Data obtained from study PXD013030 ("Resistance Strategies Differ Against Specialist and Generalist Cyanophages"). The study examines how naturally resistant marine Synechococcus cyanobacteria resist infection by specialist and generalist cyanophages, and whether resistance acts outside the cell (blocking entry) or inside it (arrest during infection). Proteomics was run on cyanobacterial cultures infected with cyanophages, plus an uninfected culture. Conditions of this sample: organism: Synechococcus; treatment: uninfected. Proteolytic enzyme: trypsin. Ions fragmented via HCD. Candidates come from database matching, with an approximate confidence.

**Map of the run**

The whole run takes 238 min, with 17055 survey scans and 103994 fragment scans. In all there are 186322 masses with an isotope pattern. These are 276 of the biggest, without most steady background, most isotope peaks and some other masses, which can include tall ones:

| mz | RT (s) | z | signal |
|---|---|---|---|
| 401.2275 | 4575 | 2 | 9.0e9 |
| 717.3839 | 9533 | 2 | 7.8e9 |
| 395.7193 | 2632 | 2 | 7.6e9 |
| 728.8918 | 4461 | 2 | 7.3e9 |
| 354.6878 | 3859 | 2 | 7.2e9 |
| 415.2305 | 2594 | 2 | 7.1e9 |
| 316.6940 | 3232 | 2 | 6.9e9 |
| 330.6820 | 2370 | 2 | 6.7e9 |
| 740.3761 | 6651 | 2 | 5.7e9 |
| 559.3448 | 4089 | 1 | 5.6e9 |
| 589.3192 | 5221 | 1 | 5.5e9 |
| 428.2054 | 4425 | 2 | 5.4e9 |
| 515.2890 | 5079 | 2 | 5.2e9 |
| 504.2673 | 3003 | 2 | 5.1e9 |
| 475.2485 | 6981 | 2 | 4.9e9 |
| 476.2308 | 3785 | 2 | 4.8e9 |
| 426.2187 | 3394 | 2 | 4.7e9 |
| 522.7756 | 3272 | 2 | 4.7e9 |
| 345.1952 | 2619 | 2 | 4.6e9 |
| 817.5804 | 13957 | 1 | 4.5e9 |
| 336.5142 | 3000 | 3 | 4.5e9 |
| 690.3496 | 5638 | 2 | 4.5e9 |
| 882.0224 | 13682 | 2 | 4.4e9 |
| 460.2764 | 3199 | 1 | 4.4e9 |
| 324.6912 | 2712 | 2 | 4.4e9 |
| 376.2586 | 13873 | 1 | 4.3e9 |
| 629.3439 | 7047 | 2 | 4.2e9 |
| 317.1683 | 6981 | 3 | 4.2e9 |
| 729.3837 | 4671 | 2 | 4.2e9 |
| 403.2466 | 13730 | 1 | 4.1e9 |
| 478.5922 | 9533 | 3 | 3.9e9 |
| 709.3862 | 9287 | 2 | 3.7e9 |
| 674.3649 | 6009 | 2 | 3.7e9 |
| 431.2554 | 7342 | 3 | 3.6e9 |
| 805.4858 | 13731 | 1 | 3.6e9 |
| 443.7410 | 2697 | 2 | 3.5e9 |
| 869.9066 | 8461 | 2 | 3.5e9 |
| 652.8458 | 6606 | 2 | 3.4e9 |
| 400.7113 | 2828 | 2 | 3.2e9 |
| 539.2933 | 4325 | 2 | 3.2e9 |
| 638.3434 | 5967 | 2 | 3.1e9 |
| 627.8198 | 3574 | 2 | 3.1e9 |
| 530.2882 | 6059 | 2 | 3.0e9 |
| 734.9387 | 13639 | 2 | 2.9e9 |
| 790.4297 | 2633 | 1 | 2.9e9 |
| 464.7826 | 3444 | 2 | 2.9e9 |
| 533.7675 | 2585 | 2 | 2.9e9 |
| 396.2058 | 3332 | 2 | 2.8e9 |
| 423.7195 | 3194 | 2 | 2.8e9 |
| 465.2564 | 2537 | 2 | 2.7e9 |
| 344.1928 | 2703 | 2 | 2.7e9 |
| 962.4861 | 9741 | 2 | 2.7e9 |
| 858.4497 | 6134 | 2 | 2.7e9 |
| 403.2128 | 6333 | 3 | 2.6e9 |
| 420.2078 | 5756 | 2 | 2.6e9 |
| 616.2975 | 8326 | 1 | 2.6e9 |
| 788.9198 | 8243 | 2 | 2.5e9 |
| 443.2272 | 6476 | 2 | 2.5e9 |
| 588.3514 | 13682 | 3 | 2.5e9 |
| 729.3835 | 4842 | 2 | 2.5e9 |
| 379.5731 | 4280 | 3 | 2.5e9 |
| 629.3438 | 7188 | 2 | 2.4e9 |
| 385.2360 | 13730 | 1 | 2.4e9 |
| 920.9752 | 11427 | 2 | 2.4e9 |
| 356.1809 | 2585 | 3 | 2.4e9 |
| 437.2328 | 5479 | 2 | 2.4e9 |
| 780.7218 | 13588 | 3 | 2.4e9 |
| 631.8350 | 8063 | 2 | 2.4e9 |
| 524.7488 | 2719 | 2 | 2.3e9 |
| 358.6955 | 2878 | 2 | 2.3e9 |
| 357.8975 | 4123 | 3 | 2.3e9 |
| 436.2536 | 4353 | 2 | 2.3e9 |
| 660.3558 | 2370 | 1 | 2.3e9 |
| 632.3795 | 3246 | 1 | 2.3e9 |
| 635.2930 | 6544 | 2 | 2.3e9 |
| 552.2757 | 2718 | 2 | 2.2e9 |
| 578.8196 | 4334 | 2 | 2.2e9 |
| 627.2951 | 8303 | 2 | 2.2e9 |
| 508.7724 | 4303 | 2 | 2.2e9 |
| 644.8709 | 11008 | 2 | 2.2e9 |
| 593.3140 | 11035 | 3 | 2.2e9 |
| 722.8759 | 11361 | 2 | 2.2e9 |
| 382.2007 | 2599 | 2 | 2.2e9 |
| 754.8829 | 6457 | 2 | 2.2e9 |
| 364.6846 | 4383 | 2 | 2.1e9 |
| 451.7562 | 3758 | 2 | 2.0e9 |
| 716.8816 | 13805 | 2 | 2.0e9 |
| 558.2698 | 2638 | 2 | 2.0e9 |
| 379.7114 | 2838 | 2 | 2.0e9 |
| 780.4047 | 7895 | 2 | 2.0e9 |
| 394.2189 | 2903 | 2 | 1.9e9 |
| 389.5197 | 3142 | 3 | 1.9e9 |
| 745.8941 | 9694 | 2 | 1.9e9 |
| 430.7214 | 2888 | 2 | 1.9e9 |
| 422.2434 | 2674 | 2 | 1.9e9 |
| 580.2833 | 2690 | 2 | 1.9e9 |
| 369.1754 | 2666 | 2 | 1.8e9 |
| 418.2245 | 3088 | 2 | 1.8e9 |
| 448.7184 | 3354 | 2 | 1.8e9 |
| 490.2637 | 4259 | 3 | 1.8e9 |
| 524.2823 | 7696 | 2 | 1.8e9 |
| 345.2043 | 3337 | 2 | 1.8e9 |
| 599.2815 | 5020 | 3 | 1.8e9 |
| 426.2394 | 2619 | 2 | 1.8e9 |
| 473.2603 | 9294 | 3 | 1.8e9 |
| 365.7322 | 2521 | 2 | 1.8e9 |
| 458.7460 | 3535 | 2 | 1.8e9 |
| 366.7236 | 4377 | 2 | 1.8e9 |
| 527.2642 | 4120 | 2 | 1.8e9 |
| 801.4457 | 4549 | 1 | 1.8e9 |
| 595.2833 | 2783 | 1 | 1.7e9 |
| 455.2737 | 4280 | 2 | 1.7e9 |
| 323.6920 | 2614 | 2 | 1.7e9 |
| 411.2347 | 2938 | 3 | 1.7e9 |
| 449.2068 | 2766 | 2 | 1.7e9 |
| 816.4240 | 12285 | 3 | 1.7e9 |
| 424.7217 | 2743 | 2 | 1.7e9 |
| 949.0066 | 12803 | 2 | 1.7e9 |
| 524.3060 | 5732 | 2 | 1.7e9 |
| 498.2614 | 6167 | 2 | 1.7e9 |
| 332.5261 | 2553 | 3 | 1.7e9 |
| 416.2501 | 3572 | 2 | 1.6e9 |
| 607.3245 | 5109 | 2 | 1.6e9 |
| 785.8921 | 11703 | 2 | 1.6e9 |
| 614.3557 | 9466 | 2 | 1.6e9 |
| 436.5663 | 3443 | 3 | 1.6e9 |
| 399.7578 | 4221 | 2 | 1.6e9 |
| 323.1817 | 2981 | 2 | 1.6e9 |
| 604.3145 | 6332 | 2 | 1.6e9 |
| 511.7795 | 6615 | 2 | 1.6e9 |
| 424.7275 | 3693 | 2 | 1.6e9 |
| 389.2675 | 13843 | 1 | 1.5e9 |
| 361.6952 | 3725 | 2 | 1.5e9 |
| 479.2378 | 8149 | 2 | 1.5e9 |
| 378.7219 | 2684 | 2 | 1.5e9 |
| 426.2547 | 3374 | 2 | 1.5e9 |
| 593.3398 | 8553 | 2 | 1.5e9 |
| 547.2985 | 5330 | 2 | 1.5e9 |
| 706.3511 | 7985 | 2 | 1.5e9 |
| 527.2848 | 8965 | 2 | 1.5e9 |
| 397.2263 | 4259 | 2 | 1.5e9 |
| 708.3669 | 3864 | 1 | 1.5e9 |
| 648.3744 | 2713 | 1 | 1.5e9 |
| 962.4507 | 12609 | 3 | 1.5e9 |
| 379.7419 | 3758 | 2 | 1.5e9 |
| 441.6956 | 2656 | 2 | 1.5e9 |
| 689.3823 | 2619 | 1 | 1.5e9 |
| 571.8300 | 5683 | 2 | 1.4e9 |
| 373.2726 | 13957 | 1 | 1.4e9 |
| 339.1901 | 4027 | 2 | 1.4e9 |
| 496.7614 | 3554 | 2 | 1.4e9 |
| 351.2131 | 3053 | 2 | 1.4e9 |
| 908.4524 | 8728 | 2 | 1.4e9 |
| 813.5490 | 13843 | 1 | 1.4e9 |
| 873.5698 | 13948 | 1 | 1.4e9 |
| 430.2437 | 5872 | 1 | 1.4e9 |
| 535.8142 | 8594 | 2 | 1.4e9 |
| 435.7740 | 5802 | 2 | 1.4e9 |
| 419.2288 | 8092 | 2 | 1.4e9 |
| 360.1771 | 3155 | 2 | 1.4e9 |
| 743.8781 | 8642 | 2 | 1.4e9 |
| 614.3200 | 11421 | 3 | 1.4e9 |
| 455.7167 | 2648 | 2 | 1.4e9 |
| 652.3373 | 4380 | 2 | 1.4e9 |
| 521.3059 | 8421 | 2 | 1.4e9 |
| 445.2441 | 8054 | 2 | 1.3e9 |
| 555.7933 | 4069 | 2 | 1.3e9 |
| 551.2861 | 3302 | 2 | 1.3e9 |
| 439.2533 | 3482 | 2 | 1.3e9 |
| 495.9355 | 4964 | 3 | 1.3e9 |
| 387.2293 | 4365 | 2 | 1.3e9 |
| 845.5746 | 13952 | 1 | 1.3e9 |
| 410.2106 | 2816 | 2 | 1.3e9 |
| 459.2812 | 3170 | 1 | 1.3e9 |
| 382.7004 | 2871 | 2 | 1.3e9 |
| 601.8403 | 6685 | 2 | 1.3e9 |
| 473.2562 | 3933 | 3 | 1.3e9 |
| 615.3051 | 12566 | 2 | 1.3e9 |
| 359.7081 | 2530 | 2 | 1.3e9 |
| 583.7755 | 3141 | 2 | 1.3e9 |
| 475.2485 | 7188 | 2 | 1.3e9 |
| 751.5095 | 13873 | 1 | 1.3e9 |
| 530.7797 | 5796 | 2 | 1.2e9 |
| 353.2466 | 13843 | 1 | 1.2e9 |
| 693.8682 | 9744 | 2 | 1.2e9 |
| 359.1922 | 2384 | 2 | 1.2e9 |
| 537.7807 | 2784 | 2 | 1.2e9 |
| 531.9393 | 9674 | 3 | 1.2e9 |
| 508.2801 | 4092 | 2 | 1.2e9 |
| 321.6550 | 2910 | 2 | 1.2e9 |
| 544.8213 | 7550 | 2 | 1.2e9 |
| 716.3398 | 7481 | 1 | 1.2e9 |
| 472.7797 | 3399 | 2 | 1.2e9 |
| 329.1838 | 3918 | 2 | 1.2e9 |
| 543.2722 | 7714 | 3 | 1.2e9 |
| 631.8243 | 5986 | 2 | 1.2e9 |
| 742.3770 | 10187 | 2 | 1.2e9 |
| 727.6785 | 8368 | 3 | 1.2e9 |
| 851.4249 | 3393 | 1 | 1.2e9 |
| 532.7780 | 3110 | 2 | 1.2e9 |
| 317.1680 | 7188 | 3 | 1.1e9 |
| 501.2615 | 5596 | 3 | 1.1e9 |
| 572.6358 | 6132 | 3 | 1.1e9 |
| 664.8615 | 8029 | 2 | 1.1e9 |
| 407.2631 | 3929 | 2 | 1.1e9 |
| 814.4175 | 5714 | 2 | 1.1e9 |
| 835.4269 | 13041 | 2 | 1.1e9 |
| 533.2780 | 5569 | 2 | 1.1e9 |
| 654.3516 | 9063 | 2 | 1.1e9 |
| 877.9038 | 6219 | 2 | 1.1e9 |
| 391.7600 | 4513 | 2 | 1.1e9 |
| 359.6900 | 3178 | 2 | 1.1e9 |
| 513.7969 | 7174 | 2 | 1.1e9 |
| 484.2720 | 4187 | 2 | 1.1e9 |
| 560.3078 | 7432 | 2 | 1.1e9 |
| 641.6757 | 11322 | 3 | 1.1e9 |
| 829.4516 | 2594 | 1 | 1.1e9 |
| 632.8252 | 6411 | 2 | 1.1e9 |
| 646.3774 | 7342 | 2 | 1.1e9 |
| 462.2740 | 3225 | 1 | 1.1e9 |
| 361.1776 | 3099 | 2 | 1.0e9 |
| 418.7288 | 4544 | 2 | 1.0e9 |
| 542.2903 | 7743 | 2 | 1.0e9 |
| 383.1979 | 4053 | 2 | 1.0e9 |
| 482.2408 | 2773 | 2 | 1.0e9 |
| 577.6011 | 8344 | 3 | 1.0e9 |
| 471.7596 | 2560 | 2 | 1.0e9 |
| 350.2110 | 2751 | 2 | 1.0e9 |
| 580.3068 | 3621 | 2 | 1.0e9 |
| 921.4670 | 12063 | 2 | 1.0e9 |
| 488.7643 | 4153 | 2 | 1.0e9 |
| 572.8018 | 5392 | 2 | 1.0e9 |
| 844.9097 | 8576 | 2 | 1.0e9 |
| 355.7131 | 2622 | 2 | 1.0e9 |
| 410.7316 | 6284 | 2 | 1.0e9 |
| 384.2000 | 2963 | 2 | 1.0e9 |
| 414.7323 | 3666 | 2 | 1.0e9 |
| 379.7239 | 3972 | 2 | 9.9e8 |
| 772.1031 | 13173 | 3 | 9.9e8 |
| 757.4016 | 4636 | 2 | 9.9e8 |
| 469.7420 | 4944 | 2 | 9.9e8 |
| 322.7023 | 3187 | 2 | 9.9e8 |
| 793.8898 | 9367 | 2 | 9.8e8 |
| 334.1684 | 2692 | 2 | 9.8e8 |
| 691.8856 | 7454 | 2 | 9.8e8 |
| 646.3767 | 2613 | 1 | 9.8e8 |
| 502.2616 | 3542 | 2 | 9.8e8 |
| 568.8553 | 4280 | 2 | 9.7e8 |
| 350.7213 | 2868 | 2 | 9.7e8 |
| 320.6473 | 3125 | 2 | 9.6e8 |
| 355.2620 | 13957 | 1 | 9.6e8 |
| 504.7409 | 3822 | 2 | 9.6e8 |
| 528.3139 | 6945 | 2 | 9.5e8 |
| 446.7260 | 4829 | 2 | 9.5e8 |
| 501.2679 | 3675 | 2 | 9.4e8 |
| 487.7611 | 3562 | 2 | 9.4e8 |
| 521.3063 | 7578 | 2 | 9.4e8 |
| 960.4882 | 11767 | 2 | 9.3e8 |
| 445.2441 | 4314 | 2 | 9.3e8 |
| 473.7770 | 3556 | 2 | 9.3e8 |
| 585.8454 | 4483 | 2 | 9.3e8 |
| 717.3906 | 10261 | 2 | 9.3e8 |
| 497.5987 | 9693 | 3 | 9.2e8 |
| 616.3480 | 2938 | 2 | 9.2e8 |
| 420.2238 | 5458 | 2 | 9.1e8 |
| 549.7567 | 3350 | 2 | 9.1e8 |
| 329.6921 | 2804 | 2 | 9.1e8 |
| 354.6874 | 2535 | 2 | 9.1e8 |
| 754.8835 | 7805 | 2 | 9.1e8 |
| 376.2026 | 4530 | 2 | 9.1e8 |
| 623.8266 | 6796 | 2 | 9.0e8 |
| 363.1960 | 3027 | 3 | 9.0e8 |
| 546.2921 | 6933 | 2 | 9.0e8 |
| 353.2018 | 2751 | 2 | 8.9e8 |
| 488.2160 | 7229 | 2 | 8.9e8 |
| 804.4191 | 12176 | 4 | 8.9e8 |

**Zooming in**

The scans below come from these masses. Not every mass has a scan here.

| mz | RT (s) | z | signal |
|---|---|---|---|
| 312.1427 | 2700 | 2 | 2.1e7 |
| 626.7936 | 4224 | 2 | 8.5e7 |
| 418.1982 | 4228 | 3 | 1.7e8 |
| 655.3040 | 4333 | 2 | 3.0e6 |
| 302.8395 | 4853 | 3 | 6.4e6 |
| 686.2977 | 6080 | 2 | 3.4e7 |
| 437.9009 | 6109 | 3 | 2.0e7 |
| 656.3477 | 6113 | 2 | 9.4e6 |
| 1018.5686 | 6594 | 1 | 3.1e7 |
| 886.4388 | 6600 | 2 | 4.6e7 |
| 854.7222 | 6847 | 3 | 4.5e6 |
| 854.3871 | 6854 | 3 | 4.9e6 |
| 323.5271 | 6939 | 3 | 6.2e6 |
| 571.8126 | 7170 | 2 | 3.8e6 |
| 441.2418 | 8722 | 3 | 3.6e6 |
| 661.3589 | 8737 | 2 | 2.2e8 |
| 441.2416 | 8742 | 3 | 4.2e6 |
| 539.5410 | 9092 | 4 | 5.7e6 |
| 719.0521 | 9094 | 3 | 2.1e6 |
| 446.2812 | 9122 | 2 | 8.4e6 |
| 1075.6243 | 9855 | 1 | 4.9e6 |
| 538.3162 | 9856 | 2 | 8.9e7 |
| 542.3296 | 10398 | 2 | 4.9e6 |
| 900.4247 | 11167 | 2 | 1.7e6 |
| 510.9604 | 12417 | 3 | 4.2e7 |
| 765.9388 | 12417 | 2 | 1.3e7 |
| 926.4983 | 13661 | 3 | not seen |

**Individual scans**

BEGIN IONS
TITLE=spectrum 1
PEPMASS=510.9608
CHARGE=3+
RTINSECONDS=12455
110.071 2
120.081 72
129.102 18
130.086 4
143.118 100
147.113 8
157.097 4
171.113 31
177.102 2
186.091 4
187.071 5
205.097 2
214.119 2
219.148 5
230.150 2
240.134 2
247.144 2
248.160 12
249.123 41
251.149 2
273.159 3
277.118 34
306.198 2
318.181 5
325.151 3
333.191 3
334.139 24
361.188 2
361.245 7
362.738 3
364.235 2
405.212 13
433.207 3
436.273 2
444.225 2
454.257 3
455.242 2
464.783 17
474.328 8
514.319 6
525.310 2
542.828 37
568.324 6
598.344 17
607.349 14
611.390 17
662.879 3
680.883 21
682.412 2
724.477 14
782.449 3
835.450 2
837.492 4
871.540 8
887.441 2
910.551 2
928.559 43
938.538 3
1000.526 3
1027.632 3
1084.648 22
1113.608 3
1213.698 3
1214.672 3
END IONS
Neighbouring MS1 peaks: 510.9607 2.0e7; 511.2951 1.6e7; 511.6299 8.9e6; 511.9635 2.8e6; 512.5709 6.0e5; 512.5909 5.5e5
Fragment ions:
  147.11 y1 +K
  248.16 y2 +T
  361.25 y3 +L
  474.33 y4 +L
  611.39 y5 +H
  306.20 y5(2+)
  724.48 y6 +I
  362.74 y6(2+)
  871.54 y7 +F
  436.27 y7(2+)
  928.56 y8 +G
  464.78 y8(2+)
  1027.63 y9 +V
  514.32 y9(2+)
  1084.65 y10 +G
  542.83 y10(2+)
  1213.70 y11 +E
  607.35 y11(2+)
  680.88 y12(2+) +F
  454.26 y12(3+)
  171.11 b2 +AV
  318.18 b3 +F
  129.10 y1-H2O
  130.09 y1-NH3
  230.15 y2-H2O
  910.55 y8-H2O
  598.34 y11-H2O(2+)
  143.12 a2
  157.10 int(GV)
  177.10 int(GF-CO)
  187.07 int(EG)
  205.10 int(GF)
  214.12 int(GVG)
  219.15 int(VF-CO)
  247.14 int(VF)
  249.12 int(FE-CO)
  251.15 int(IH)
  277.12 int(FE)
  334.14 int(FEG)
  361.19 int(GVGF)
  364.24 int(IHL)
  433.21 int(VFEG)
  455.24 int(GFIH)
  110.07 H immonium
  120.08 F immonium
Best match: AVFEGVGFIHLLTK (prob. 0.99)

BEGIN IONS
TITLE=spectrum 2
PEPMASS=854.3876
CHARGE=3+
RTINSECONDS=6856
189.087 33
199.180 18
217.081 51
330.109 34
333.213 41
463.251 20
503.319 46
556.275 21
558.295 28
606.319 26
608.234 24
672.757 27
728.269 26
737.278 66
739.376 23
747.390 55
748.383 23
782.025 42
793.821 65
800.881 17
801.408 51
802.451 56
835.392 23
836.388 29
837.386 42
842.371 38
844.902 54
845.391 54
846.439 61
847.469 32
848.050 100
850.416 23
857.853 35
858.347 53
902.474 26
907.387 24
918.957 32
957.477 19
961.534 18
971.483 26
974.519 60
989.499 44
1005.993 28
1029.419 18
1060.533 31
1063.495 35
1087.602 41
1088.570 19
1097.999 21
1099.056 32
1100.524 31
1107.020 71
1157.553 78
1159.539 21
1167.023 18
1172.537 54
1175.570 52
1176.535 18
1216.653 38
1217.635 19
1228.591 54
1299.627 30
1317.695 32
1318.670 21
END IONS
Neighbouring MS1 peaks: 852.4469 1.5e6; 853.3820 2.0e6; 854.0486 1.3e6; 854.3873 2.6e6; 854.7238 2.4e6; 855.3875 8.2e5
Fragment ions:
  333.21 y3 +SVK
  503.32 y5 +GI
  747.39 y7 +ED
  974.52 y9 +QV
  1087.60 y10 +L
  1216.65 y11 +E
  1317.70 y12 +T
  850.42 y16(2+)
  918.96 y17(2+) +H
  1005.99 y19(2+) +SS
  1063.50 y20(2+) +D
  1107.02 y21(2+) +S
  1172.54 y22(2+) +M
  782.03 y22(3+)
  217.08 b2 +DT
  672.76 b13(2+)
  737.28 b14(2+) +E
  793.82 b15(2+) +L
  857.85 b16(2+) +Q
  907.39 b17(2+) +V
  1029.42 b19(2+) +ED
  957.48 y9-NH3
  1098.00 y21-H2O(2+)
  330.11 b3-H2O
  728.27 b14-H2O(2+)
  189.09 a2
  848.05 parent-H2O(3+)
  858.35 b16(2+) 13C
Best match: DTMSDSSHGSTHTELQVEDGISVK as its M+1 isotope (prob. 0.99)

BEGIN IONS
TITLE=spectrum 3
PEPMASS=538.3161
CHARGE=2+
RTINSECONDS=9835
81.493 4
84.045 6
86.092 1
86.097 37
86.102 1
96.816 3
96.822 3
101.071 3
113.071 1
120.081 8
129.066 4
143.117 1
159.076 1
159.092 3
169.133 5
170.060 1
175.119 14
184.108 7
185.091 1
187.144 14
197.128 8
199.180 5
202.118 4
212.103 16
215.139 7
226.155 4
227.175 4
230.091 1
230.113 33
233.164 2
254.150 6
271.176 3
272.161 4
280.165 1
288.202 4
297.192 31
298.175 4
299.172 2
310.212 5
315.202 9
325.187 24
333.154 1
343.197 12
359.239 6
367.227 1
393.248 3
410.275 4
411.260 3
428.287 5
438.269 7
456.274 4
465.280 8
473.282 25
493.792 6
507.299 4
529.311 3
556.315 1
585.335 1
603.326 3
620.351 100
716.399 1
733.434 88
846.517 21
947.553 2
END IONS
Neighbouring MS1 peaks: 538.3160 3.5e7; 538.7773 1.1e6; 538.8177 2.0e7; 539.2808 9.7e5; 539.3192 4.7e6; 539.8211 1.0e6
Fragment ions:
  175.12 y1 +R
  288.20 y2 +L
  359.24 y3 +A
  473.28 y4 +N
  620.35 y5 +F
  733.43 y6 +L
  846.52 y7 +L
  129.07 b2 +AG
  230.11 b3 +T
  343.20 b4 +L
  271.18 y2-NH3
  603.33 y5-NH3
  465.28 y8-H2O(2+)
  493.79 y9-H2O(2+)
  212.10 b3-H2O
  325.19 b4-H2O
  438.27 b5-H2O
  585.34 b6-H2O
  101.07 a2
  202.12 a3
  315.20 a4
  529.31 parent-H2O(2+)
  159.08 int(GT)
  187.14 int(TL-CO)
  197.13 int(TL-H2O)
  199.18 int(LL-CO)
  215.14 int(TL)
  227.18 int(LL)
  254.15 int(GTL-H2O)
  272.16 int(GTL)
  299.17 int(NAL)
  333.15 int(FNA)
  86.10 L/I immonium
  120.08 F immonium
Best match: AGTLLFNALR (prob. 0.99)

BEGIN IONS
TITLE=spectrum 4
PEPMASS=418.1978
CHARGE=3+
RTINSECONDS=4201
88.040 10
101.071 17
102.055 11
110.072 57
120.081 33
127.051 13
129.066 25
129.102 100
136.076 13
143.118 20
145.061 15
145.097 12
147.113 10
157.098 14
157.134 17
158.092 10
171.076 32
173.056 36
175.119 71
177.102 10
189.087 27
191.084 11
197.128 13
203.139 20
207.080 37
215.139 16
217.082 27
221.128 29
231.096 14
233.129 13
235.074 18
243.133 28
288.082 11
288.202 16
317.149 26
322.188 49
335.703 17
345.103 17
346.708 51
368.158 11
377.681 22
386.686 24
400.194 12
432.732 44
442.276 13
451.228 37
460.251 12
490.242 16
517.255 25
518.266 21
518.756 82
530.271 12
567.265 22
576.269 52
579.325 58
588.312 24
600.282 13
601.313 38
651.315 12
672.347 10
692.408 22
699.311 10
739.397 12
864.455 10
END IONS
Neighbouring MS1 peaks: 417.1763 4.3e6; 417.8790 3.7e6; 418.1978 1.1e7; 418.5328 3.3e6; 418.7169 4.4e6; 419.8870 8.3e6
Fragment ions:
  175.12 y1 +R
  322.19 y2 +F
  451.23 y3 +E
  579.33 y4 +K
  692.41 y5 +I
  346.71 y5(2+)
  864.46 y7 +GD
  432.73 y7(2+)
  490.24 y8(2+) +D
  518.76 y9(2+) +G
  576.27 y10(2+) +D
  217.08 b2 +TD
  158.09 y1-NH3
  567.27 y10-H2O(2+)
  189.09 a2
  288.08 int(DGD)
  345.10 int(DGDG)
  88.04 D immonium
  102.06 E immonium
  120.08 F immonium
Best match: TDGDGDIKEFR (prob. 0.99)

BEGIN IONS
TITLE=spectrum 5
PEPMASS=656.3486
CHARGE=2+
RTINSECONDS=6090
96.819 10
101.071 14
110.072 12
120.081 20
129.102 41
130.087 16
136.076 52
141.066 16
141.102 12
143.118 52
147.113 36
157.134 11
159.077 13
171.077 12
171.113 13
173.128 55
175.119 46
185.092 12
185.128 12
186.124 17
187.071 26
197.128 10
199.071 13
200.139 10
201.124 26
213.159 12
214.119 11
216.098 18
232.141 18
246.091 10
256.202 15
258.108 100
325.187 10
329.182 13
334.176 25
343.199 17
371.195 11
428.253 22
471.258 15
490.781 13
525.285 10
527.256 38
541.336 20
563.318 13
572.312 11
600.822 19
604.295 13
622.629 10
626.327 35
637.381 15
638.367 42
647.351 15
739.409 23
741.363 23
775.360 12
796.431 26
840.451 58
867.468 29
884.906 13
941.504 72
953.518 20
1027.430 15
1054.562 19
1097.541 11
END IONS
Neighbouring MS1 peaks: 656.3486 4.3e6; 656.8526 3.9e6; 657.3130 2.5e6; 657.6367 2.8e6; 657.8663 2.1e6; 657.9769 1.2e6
Fragment ions:
  147.11 y1 +K
  527.26 y4 +HQD
  626.33 y5 +V
  739.41 y6 +I
  840.45 y7 +T
  941.50 y8 +T
  471.26 y8(2+)
  563.32 y10(2+) +AL
  187.07 b2 +AD
  258.11 b3 +A
  371.20 b4 +L
  129.10 y1-H2O
  130.09 y1-NH3
  159.08 a2
  343.20 a4
  101.07 Q immonium
  110.07 H immonium
Best match: ADALTTIVHQDK (prob. 0.99)

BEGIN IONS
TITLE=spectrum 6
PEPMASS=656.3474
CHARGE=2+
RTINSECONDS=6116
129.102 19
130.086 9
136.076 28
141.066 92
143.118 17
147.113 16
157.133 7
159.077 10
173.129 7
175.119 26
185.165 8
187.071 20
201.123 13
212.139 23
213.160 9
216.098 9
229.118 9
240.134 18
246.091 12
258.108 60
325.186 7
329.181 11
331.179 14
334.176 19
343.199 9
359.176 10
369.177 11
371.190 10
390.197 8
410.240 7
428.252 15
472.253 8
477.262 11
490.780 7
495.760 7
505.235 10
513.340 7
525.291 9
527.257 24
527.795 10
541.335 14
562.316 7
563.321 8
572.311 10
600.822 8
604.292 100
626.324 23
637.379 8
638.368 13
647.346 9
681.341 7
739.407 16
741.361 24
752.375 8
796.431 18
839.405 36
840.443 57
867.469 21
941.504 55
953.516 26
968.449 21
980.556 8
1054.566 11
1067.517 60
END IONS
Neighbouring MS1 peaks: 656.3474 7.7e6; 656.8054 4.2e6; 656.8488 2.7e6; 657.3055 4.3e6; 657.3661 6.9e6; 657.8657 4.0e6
Same precursor as scan 5 and at about the same time. Recurring here: that scan's b3, b4, y1, y4, y5, y6, y8 and y10(2+).
Fragment ions:
  147.11 y1 +K
  390.20 y3 +QD
  527.26 y4 +H
  626.32 y5 +V
  739.41 y6 +I
  941.50 y8 +TT
  527.80 y9(2+) +L
  563.32 y10(2+) +A
  187.07 b2 +AD
  258.11 b3 +A
  371.19 b4 +L
  129.10 y1-H2O
  130.09 y1-NH3
  159.08 a2
  343.20 a4
  647.35 parent-H2O(2+)
Best match: ADALTTIVHQDK (prob. 0.99)

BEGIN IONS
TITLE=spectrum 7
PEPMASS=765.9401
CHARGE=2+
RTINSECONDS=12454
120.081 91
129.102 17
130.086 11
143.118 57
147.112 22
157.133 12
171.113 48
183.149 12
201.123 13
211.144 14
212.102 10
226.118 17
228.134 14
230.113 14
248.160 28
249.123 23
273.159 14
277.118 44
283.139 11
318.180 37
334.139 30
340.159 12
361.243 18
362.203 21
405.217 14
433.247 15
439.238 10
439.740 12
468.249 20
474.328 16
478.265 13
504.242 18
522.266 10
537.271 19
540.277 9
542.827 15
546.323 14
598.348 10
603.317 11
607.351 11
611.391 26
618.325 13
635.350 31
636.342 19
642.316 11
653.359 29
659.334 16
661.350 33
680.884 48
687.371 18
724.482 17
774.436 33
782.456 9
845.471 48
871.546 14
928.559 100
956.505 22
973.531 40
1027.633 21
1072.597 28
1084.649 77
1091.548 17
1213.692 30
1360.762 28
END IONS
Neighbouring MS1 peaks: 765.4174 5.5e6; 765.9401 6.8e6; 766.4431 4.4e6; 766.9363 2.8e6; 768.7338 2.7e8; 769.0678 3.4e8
The same neutral mass as scan 1, in a different charge state and at about the same time. Recurring here: that scan's y7, y8, y9, y10, y10(2+), y11, y11(2+) and y12(2+).
Fragment ions:
  147.11 y1 +K
  248.16 y2 +T
  361.24 y3 +L
  474.33 y4 +L
  611.39 y5 +H
  871.55 y7 +FI
  928.56 y8 +G
  1027.63 y9 +V
  1084.65 y10 +G
  542.83 y10(2+)
  1213.69 y11 +E
  607.35 y11(2+)
  1360.76 y12 +F
  680.88 y12(2+)
  171.11 b2 +AV
  318.18 b3 +F
  504.24 b5 +EG
  603.32 b6 +V
  129.10 y1-H2O
  130.09 y1-NH3
  598.35 y11-H2O(2+)
  143.12 a2
  249.12 int(FE-CO)
  277.12 int(FE)
  334.14 int(FEG)
  120.08 F immonium
Best match: AVFEGVGFIHLLTK (prob. 0.99)
Likely also present: NPGAVTLPQGSSLVQAIDLAGGTK/3 at m/z 765.41, with b2 212.10, b4 340.16, y4 362.20, b6 540.28, y6 546.32, b7 653.36, y7 661.35, y8 774.44, y9 845.47, y10 973.53, y11 1072.60

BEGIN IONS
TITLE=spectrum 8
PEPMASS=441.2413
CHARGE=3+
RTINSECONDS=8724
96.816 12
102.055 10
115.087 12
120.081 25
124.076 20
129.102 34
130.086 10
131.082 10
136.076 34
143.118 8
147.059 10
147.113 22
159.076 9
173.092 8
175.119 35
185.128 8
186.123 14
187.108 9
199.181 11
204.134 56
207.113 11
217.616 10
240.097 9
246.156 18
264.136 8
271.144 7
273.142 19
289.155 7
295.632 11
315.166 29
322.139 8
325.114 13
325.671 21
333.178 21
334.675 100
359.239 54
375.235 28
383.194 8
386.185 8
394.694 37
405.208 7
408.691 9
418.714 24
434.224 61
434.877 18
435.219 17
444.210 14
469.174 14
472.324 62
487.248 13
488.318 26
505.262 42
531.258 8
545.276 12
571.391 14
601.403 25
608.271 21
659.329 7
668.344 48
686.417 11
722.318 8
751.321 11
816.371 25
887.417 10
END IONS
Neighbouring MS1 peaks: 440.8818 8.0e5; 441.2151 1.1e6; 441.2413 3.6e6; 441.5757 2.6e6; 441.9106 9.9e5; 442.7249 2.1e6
Fragment ions:
  175.12 y1 +R
  246.16 y2 +A
  359.24 y3 +I
  472.32 y4 +L
  571.39 y5 +V
  686.42 y6 +D
  751.32 b8
  531.26 b6-H2O
  136.08 Y immonium
Best match: YGSAGISDVLIAR (prob. 0.99)

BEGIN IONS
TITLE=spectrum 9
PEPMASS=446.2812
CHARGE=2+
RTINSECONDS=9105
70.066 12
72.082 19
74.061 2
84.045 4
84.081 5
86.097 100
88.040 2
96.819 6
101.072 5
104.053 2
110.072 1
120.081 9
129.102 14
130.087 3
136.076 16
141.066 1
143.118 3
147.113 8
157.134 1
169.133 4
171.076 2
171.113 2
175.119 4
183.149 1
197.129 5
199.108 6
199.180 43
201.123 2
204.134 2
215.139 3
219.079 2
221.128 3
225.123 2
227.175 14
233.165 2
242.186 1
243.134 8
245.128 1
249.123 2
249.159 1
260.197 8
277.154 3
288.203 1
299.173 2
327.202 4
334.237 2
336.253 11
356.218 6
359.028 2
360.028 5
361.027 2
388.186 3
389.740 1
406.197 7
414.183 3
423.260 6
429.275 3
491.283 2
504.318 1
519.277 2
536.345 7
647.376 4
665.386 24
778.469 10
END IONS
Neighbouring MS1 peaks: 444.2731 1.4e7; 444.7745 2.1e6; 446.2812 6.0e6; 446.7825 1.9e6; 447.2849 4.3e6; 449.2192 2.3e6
Fragment ions:
  147.11 y1 +K
  260.20 y2 +L
  423.26 y3 +Y
  536.35 y4 +L
  665.39 y5 +E
  778.47 y6 +L
  389.74 y6(2+)
  227.18 b2 +LL
  356.22 b3 +E
  129.10 y1-H2O
  130.09 y1-NH3
  242.19 y2-H2O
  647.38 y5-H2O
  199.18 a2
  215.14 int(LE-CO)
  225.12 int(LE-H2O)
  243.13 int(LE)
  249.16 int(LY-CO)
  277.15 int(LY)
  388.19 int(ELY-H2O)
  406.20 int(ELY)
  519.28 int(LELY)
  84.05 E-H2O immonium
  84.08 K-NH3 immonium
  86.10 L/I immonium
  136.08 Y immonium
Best match: LLELYLK (prob. 0.99)

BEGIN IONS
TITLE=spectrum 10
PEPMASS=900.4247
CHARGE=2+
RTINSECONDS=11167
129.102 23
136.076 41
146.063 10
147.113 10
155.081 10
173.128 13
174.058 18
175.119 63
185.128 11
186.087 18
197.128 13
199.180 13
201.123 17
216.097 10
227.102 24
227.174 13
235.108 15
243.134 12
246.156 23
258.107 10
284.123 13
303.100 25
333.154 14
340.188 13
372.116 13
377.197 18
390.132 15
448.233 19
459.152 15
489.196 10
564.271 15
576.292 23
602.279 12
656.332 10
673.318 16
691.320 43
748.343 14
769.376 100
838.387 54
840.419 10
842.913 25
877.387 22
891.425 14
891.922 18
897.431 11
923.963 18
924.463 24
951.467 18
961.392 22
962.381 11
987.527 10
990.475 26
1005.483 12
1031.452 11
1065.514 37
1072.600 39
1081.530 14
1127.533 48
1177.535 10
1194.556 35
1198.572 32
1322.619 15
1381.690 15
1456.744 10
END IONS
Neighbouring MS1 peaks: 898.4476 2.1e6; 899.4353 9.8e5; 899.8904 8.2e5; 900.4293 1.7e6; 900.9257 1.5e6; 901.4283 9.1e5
Fragment ions:
  175.12 y1 +R
  748.34 y6
  877.39 y7 +E
  990.48 y8 +L
  1127.53 y9 +H
  564.27 y9(2+)
  1198.57 y10 +A
  656.33 y11(2+) +L
  769.38 y13(2+) +PE
  842.91 y14(2+) +F
  489.20 b4
  602.28 b5 +L
  673.32 b6 +A
  235.11 a2
  891.43 parent-H2O(2+)
  891.92 parent-NH3(2+)
  340.19 int(PEL)
Best match: DFPELAHLEESELDR (prob. 0.99)

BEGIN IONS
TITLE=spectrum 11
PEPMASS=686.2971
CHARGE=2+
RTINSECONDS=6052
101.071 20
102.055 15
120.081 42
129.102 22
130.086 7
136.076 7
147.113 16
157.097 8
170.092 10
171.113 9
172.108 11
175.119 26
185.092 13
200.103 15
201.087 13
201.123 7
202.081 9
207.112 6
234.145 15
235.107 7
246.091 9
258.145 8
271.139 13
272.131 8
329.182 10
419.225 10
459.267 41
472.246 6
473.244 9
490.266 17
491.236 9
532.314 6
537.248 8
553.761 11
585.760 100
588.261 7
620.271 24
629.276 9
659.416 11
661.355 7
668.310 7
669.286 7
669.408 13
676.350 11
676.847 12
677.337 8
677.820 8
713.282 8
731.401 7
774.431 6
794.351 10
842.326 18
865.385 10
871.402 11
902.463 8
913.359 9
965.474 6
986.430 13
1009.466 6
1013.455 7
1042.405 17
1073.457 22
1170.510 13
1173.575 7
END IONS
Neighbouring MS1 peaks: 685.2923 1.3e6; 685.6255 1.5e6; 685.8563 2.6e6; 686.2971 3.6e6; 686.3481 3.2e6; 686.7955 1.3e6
Fragment ions: nothing assigned
Best match: not identified

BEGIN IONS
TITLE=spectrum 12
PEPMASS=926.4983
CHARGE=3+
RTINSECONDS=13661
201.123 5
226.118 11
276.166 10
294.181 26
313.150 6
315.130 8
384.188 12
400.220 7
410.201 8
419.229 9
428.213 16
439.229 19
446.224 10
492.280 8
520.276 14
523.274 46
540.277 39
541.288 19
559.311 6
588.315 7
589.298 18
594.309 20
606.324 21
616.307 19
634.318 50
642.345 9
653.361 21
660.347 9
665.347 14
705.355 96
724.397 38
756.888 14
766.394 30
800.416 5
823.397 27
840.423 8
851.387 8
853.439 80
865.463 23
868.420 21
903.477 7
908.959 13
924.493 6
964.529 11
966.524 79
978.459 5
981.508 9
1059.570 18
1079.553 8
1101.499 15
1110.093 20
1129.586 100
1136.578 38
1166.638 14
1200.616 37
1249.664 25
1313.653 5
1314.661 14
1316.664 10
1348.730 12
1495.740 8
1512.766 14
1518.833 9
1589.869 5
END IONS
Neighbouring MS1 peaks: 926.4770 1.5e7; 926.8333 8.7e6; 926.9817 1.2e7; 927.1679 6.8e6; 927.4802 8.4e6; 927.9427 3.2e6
Fragment ions:
  523.27 y4
  594.31 y5 +A
  665.35 y6 +A
  766.39 y7 +T
  865.46 y8 +V
  964.53 y9 +V
  1079.55 y10 +D
  540.28 y10(2+)
  1136.58 y11 +G
  1249.66 y12 +L
  1348.73 y13 +V
  1518.83 y15 +GL
  1589.87 y16 +A
  1110.09 y22(2+)
  1166.64 y23(2+) +L
  446.22 b5
  559.31 b6 +L
  1059.57 b11
  1316.66 b14 +EAG
  315.13 b4-H2O
  428.21 b5-H2O
  642.35 b7-H2O
  800.42 b9-H2O
  400.22 int(GTLQ)
Best match: SGTSLLTGTLQEAGLVLGDVVTAAPHNR (prob. 0.99)

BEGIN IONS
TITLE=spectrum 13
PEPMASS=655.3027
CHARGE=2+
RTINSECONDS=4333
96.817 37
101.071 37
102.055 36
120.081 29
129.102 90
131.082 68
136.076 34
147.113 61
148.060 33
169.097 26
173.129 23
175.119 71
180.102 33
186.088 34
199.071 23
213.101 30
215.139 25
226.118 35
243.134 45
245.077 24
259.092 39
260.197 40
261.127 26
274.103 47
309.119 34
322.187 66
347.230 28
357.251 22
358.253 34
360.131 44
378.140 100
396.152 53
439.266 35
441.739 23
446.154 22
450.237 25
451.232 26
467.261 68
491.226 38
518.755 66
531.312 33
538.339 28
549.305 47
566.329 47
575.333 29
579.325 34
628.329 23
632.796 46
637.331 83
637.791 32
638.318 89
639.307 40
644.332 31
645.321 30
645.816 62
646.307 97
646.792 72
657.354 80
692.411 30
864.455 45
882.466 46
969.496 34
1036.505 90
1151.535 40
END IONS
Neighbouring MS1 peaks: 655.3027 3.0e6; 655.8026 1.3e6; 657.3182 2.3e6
Relative to scan 4, this peptide measures about 57.02 Da heavier. The peaks in common include scan 4's y1, y2, y3, y4, y5, y7 and y9(2+). Shifted by that mass: that scan's b2 to 274.10.
Fragment ions:
  175.12 y1 +R
  322.19 y2 +F
  451.23 y3 +E
  579.33 y4 +K
  692.41 y5 +I
  864.46 y7 +GD
  1036.51 y9 +GD
  518.76 y9(2+)
  1151.54 y10 +D
  274.10 b2 +(+57.02)-TD
  446.15 b4 +GD
  131.08 a1
  646.31 parent-H2O(2+)
  646.79 parent-NH3(2+)
  102.06 E immonium
  120.08 F immonium
Best match: (+57.02)-TDGDGDIKEFR (prob. 0.80); or TD(+57.02)GDGDIKEFR (prob. 0.05)
Same sequence; the site is what is uncertain.

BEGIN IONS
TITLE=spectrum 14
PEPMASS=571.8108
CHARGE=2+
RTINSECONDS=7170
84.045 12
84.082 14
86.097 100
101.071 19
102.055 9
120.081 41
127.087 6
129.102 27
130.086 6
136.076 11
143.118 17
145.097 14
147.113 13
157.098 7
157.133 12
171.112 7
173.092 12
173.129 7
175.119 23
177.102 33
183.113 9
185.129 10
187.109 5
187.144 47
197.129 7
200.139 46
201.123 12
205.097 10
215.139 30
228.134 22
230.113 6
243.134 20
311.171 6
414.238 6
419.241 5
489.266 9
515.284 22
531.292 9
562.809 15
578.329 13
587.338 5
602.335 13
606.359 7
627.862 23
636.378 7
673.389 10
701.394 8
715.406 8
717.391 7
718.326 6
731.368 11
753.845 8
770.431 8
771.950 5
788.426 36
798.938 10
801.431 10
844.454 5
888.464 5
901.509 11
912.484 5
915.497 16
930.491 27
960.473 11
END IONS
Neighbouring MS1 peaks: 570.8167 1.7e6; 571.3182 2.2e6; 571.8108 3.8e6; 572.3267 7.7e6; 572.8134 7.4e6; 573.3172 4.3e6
Fragment ions:
  175.12 y1 +R
  531.29 y5
  602.34 y6 +A
  731.37 y7 +E
  844.45 y8 +L
  915.50 y9 +A
  228.13 b2 +QV
  101.07 a1
  200.14 a2
  562.81 parent-H2O(2+)
  84.05 E-H2O immonium
  86.10 L/I immonium
  102.06 E immonium
Best match: QVALEAELGGR (prob. 0.99)

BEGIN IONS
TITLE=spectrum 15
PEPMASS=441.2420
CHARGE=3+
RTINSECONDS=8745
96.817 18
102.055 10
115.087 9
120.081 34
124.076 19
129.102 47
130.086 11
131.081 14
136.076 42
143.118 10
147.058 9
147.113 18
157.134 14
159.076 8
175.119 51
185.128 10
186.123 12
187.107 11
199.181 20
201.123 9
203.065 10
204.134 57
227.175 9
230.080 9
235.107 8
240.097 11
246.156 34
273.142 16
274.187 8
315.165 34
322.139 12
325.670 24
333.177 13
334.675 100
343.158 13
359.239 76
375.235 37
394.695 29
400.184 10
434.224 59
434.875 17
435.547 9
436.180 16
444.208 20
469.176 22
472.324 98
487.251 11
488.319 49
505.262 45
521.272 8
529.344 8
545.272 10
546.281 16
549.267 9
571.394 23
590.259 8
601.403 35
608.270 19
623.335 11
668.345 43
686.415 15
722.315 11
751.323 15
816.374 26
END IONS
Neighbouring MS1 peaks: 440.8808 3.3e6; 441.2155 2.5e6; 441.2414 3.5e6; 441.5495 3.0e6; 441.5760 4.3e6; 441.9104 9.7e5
The same precursor as scan 8 and at about the same time. Shared peaks include scan 8's b8, y1, y2, y3, y4, y5 and y6.
Fragment ions:
  175.12 y1 +R
  246.16 y2 +A
  359.24 y3 +I
  472.32 y4 +L
  571.39 y5 +V
  686.42 y6 +D
  436.18 b5
  549.27 b6 +I
  751.32 b8 +SD
  521.27 a6
  136.08 Y immonium
Best match: YGSAGISDVLIAR (prob. 0.99)

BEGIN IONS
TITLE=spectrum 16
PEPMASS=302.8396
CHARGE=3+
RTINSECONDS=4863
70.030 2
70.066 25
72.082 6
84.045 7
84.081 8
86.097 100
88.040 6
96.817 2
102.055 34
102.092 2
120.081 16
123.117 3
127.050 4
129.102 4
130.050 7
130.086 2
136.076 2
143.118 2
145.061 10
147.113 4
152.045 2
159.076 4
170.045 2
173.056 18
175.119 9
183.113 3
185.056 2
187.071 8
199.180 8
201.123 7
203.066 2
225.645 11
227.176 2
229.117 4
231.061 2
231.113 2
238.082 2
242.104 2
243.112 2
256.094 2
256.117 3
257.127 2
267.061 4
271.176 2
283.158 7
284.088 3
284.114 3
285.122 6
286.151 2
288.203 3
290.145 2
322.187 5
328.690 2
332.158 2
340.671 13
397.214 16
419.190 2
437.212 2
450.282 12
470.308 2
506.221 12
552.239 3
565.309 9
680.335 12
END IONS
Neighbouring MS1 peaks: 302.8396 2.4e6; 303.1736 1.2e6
Fragment ions:
  147.11 y1 +K
  450.28 y3 +FR
  225.65 y3(2+)
  565.31 y4 +D
  283.16 y4(2+)
  680.34 y5 +D
  340.67 y5(2+)
  397.21 y6(2+) +L
  227.18 b2 +LL
  129.10 y1-H2O
  130.09 y1-NH3
  332.16 y5-NH3(2+)
  199.18 a2
  201.12 int(LD-CO)
  203.07 int(DD-CO)
  229.12 int(LD)
  231.06 int(DD)
  84.08 K-NH3 immonium
  86.10 L/I immonium
  88.04 D immonium
  120.08 F immonium
Best match: LLDDFRK (prob. 0.99)

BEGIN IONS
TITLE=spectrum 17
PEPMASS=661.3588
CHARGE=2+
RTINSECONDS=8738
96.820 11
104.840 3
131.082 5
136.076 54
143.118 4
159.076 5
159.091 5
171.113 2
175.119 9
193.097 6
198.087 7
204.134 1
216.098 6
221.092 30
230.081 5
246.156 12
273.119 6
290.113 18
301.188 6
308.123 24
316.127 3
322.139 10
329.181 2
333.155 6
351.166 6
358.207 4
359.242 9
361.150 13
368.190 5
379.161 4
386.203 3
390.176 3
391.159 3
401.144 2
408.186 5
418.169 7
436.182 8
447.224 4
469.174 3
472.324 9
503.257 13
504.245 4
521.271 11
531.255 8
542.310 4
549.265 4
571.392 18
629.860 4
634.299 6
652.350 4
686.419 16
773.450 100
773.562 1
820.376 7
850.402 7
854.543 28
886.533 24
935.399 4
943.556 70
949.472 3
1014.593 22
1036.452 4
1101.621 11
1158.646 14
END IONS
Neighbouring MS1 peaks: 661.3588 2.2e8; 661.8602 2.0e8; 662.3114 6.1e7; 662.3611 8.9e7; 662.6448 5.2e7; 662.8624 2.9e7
Same neutral mass as scan 8, at another charge and at about the same time. The peaks in common include scan 8's y1, y2, y3, y4, y5 and y6.
Fragment ions:
  175.12 y1 +R
  246.16 y2 +A
  359.24 y3 +I
  472.32 y4 +L
  571.39 y5 +V
  686.42 y6 +D
  773.45 y7 +S
  886.53 y8 +I
  943.56 y9 +G
  1014.59 y10 +A
  1101.62 y11 +S
  1158.65 y12 +G
  221.09 b2 +YG
  308.12 b3 +S
  379.16 b4 +A
  436.18 b5 +G
  549.27 b6 +I
  542.31 y11-H2O(2+)
  290.11 b3-H2O
  361.15 b4-H2O
  418.17 b5-H2O
  531.26 b6-H2O
  193.10 a2
  351.17 a4
  408.19 a5
  521.27 a6
  652.35 parent-H2O(2+)
  131.08 int(SA-CO)
  143.12 int(GI-CO)
  159.08 int(SA)
  171.11 int(GI)
  198.09 int(GSA-H2O)
  216.10 int(GSA)
  273.12 int(GSAG)
  329.18 int(SAGI)
  136.08 Y immonium
Best match: YGSAGISDVLIAR (prob. 0.99)

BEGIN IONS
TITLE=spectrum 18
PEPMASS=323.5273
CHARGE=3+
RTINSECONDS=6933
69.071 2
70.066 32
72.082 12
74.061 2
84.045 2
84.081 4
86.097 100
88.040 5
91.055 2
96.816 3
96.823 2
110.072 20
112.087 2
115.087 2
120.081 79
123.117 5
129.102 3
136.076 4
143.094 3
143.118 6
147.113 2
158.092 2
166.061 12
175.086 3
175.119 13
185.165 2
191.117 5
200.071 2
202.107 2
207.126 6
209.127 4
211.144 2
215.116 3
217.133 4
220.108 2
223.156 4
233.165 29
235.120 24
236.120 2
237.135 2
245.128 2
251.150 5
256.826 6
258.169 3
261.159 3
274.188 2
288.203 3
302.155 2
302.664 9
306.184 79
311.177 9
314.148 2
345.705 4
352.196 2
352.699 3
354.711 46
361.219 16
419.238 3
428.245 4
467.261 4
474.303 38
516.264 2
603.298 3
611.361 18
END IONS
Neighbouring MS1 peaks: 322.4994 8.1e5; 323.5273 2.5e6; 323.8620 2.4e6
Fragment ions:
  175.12 y1 +R
  274.19 y2 +V
  361.22 y3 +S
  474.30 y4 +L
  611.36 y5 +H
  306.18 y5(2+)
  354.71 y6(2+) +P
  428.25 y7(2+) +F
  261.16 b2 +LF
  158.09 y1-NH3
  345.71 y6-H2O(2+)
  419.24 y7-H2O(2+)
  233.17 a2
  207.13 int(PH-CO)
  217.13 int(FP-CO)
  223.16 int(HL-CO)
  235.12 int(PH)
  245.13 int(FP)
  251.15 int(HL)
  70.07 P immonium
  72.08 V immonium
  86.10 L/I immonium
  110.07 H immonium
  112.09 R-NH3 immonium
  120.08 F immonium
Best match: LFPHLSVR (prob. 0.99)

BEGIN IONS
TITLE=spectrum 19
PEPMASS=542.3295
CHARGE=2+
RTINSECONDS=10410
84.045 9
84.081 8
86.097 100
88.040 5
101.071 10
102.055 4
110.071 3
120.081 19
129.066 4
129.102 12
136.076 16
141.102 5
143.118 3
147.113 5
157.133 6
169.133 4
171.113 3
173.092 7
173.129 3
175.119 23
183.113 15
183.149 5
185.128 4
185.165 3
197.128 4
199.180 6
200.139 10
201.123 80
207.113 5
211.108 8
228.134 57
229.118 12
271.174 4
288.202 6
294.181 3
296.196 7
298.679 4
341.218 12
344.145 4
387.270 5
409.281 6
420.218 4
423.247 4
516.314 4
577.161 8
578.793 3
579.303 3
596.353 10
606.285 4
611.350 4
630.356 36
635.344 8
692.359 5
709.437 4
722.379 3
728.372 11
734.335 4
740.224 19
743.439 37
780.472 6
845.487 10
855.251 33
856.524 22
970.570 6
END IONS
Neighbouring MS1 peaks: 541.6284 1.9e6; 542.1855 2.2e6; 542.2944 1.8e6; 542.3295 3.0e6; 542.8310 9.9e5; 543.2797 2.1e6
Fragment ions:
  175.12 y1 +R
  387.27 y3 +IV
  516.31 y4 +E
  630.36 y5 +N
  743.44 y6 +I
  856.52 y7 +I
  970.57 y8 +N
  228.13 b2 +LN
  341.22 b3 +I
  211.11 b2-NH3
  200.14 a2
  84.05 E-H2O immonium
  86.10 L/I immonium
  102.06 E immonium
Best match: LNIINEIVR (prob. 0.98)

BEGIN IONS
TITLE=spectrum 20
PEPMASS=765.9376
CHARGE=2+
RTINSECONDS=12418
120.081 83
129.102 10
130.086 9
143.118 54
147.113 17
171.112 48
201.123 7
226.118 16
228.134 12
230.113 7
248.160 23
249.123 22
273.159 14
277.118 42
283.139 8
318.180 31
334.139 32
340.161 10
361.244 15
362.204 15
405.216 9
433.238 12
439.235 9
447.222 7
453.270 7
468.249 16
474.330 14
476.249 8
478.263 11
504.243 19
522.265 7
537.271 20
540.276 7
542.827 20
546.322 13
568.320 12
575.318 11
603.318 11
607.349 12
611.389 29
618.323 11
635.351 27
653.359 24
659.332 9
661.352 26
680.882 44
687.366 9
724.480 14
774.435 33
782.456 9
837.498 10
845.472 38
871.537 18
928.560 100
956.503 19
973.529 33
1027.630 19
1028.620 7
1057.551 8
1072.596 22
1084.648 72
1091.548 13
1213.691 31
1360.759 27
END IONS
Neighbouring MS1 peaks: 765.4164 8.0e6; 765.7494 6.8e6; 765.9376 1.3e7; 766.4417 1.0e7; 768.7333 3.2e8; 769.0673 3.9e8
The same neutral mass as scan 1, in a different charge state. The peaks in common include that scan's y7, y8, y9, y10, y10(2+), y11, y11(2+) and y12(2+).
Fragment ions:
  147.11 y1 +K
  248.16 y2 +T
  361.24 y3 +L
  474.33 y4 +L
  611.39 y5 +H
  871.54 y7 +FI
  928.56 y8 +G
  1027.63 y9 +V
  1084.65 y10 +G
  542.83 y10(2+)
  1213.69 y11 +E
  607.35 y11(2+)
  1360.76 y12 +F
  680.88 y12(2+)
  171.11 b2 +AV
  318.18 b3 +F
  447.22 b4 +E
  504.24 b5 +G
  603.32 b6 +V
  1057.55 b10
  129.10 y1-H2O
  130.09 y1-NH3
  143.12 a2
  476.25 a5
  575.32 a6
  249.12 int(FE-CO)
  277.12 int(FE)
  334.14 int(FEG)
  120.08 F immonium
Best match: AVFEGVGFIHLLTK (prob. 0.99)
Likely also present: NPGAVTLPQGSSLVQAIDLAGGTK/3 at m/z 765.42, with b4 340.16, y4 362.20, y5 433.24, b6 540.28, y6 546.32, b7 653.36, y7 661.35, y8 774.44, y9 845.47, y10 973.53, y11 1072.60

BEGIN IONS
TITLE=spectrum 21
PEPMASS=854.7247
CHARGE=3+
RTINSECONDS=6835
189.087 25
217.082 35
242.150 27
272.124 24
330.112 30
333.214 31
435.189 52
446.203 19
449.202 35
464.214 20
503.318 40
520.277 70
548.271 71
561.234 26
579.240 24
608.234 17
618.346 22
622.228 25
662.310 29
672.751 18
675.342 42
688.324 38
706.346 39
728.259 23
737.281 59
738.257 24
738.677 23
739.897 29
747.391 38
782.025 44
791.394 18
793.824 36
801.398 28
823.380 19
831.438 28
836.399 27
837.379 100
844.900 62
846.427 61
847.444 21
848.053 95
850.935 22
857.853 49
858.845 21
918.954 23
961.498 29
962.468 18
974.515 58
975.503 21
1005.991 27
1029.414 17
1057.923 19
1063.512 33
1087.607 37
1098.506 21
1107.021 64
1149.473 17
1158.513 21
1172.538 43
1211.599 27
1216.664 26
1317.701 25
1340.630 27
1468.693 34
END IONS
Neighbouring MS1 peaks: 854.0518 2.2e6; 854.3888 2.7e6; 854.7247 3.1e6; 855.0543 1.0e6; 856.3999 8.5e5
Fragment ions:
  333.21 y3 +SVK
  503.32 y5 +GI
  618.35 y6 +D
  747.39 y7 +E
  974.52 y9 +QV
  1087.61 y10 +L
  1317.70 y12 +TE
  918.95 y17(2+)
  962.47 y18(2+) +S
  1005.99 y19(2+) +S
  1063.51 y20(2+) +D
  1107.02 y21(2+) +S
  1172.54 y22(2+) +M
  782.03 y22(3+)
  217.08 b2 +DT
  622.23 b12(2+)
  672.75 b13(2+) +T
  737.28 b14(2+) +E
  793.82 b15(2+) +L
  857.85 b16(2+) +Q
  1029.41 b19(2+) +VED
  1057.92 b20(2+) +G
  1098.51 y21-NH3(2+)
  330.11 b3-H2O
  1149.47 b22-NH3(2+)
  189.09 a2
  848.05 parent-H2O(3+)
  242.15 int(LQ)
Best match: DTMSDSSHGSTHTELQVEDGISVK as its M+2 isotope (prob. 0.99)

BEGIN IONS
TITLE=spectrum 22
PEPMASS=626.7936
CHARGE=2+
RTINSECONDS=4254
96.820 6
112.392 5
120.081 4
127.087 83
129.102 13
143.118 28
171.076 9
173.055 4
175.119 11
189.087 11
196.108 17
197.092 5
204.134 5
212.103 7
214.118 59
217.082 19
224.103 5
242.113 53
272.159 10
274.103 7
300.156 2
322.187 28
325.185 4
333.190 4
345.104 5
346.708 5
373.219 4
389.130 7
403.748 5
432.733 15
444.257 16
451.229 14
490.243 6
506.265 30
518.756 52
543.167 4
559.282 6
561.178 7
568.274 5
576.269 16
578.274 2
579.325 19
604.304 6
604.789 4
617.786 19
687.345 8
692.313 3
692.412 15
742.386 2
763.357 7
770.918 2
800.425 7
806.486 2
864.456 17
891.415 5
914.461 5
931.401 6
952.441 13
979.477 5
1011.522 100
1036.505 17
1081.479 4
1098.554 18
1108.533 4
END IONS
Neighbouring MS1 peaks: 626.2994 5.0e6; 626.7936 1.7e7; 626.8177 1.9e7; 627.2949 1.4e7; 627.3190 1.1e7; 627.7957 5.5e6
Same neutral mass as scan 4, at another charge. Recurring here: that scan's y4, y5, y5(2+), y7, y7(2+), y8(2+), y9(2+) and y10(2+).
Fragment ions:
  175.12 y1 +R
  322.19 y2 +F
  451.23 y3 +E
  579.33 y4 +K
  692.41 y5 +I
  346.71 y5(2+)
  864.46 y7 +GD
  432.73 y7(2+)
  979.48 y8 +D
  490.24 y8(2+)
  1036.51 y9 +G
  518.76 y9(2+)
  576.27 y10(2+) +D
  217.08 b2 +TD
  274.10 b3 +G
  389.13 b4 +D
  561.18 b6 +GD
  931.40 b9 +IKE
  543.17 b6-H2O
  189.09 a2
  617.79 parent-H2O(2+)
  345.10 int(DGDG)
  120.08 F immonium
Best match: TDGDGDIKEFR (prob. 0.99)

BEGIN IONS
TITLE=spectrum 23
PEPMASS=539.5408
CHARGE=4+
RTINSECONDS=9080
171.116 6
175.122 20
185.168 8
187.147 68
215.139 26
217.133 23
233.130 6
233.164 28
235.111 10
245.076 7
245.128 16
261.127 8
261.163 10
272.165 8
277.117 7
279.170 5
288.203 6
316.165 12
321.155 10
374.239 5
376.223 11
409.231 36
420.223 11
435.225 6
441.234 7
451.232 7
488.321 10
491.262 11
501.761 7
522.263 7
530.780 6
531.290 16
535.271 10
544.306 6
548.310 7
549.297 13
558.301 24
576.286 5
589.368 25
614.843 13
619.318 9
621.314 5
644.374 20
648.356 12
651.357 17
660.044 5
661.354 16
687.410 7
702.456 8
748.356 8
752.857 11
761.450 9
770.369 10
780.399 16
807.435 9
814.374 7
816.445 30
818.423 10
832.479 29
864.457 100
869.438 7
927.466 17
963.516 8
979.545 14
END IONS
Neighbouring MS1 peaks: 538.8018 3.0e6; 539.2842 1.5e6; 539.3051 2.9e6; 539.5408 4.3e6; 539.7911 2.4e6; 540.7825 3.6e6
Fragment ions:
  175.12 y1 +R
  409.23 y3 +PH
  651.36 y5 +LE
  780.40 y6 +E
  927.47 y7 +F
  215.14 b2 +LT
  558.30 b11(2+)
  614.84 b12(2+) +I
  261.13 y4-NH3(2+)
  619.32 y10-H2O(2+)
  549.30 b11-H2O(2+)
Best match: LTGLHAHIGSQIFELEPHR (prob. 0.90)

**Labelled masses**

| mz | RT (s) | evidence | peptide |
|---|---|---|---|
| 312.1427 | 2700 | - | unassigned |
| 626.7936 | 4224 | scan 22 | TDGDGDIKEFR |
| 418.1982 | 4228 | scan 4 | TDGDGDIKEFR |
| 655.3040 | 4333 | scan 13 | (+57.02)-TDGDGDIKEFR (site uncertain) |
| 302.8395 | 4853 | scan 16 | LLDDFRK |
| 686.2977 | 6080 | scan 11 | unassigned |
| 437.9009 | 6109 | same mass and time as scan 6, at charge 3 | ADALTTIVHQDK |
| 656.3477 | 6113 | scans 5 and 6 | ADALTTIVHQDK |
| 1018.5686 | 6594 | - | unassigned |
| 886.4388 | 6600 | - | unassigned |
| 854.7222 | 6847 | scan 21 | DTMSDSSHGSTHTELQVEDGISVK as its M+2 isotope |
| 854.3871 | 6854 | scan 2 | DTMSDSSHGSTHTELQVEDGISVK as its M+1 isotope |
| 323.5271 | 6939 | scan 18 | LFPHLSVR |
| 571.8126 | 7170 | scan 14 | QVALEAELGGR |
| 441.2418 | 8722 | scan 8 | YGSAGISDVLIAR |
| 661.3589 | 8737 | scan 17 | YGSAGISDVLIAR |
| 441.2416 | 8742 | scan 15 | YGSAGISDVLIAR |
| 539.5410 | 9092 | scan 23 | LTGLHAHIGSQIFELEPHR |
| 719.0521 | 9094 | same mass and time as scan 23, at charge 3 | LTGLHAHIGSQIFELEPHR |
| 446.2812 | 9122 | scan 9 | LLELYLK |
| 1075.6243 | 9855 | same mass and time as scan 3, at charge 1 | AGTLLFNALR |
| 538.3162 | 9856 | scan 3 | AGTLLFNALR |
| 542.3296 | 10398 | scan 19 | LNIINEIVR |
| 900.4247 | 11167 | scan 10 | DFPELAHLEESELDR |
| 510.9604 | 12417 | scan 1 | AVFEGVGFIHLLTK |
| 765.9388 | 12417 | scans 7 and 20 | AVFEGVGFIHLLTK |
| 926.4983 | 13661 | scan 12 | SGTSLLTGTLQEAGLVLGDVVTAAPHNR |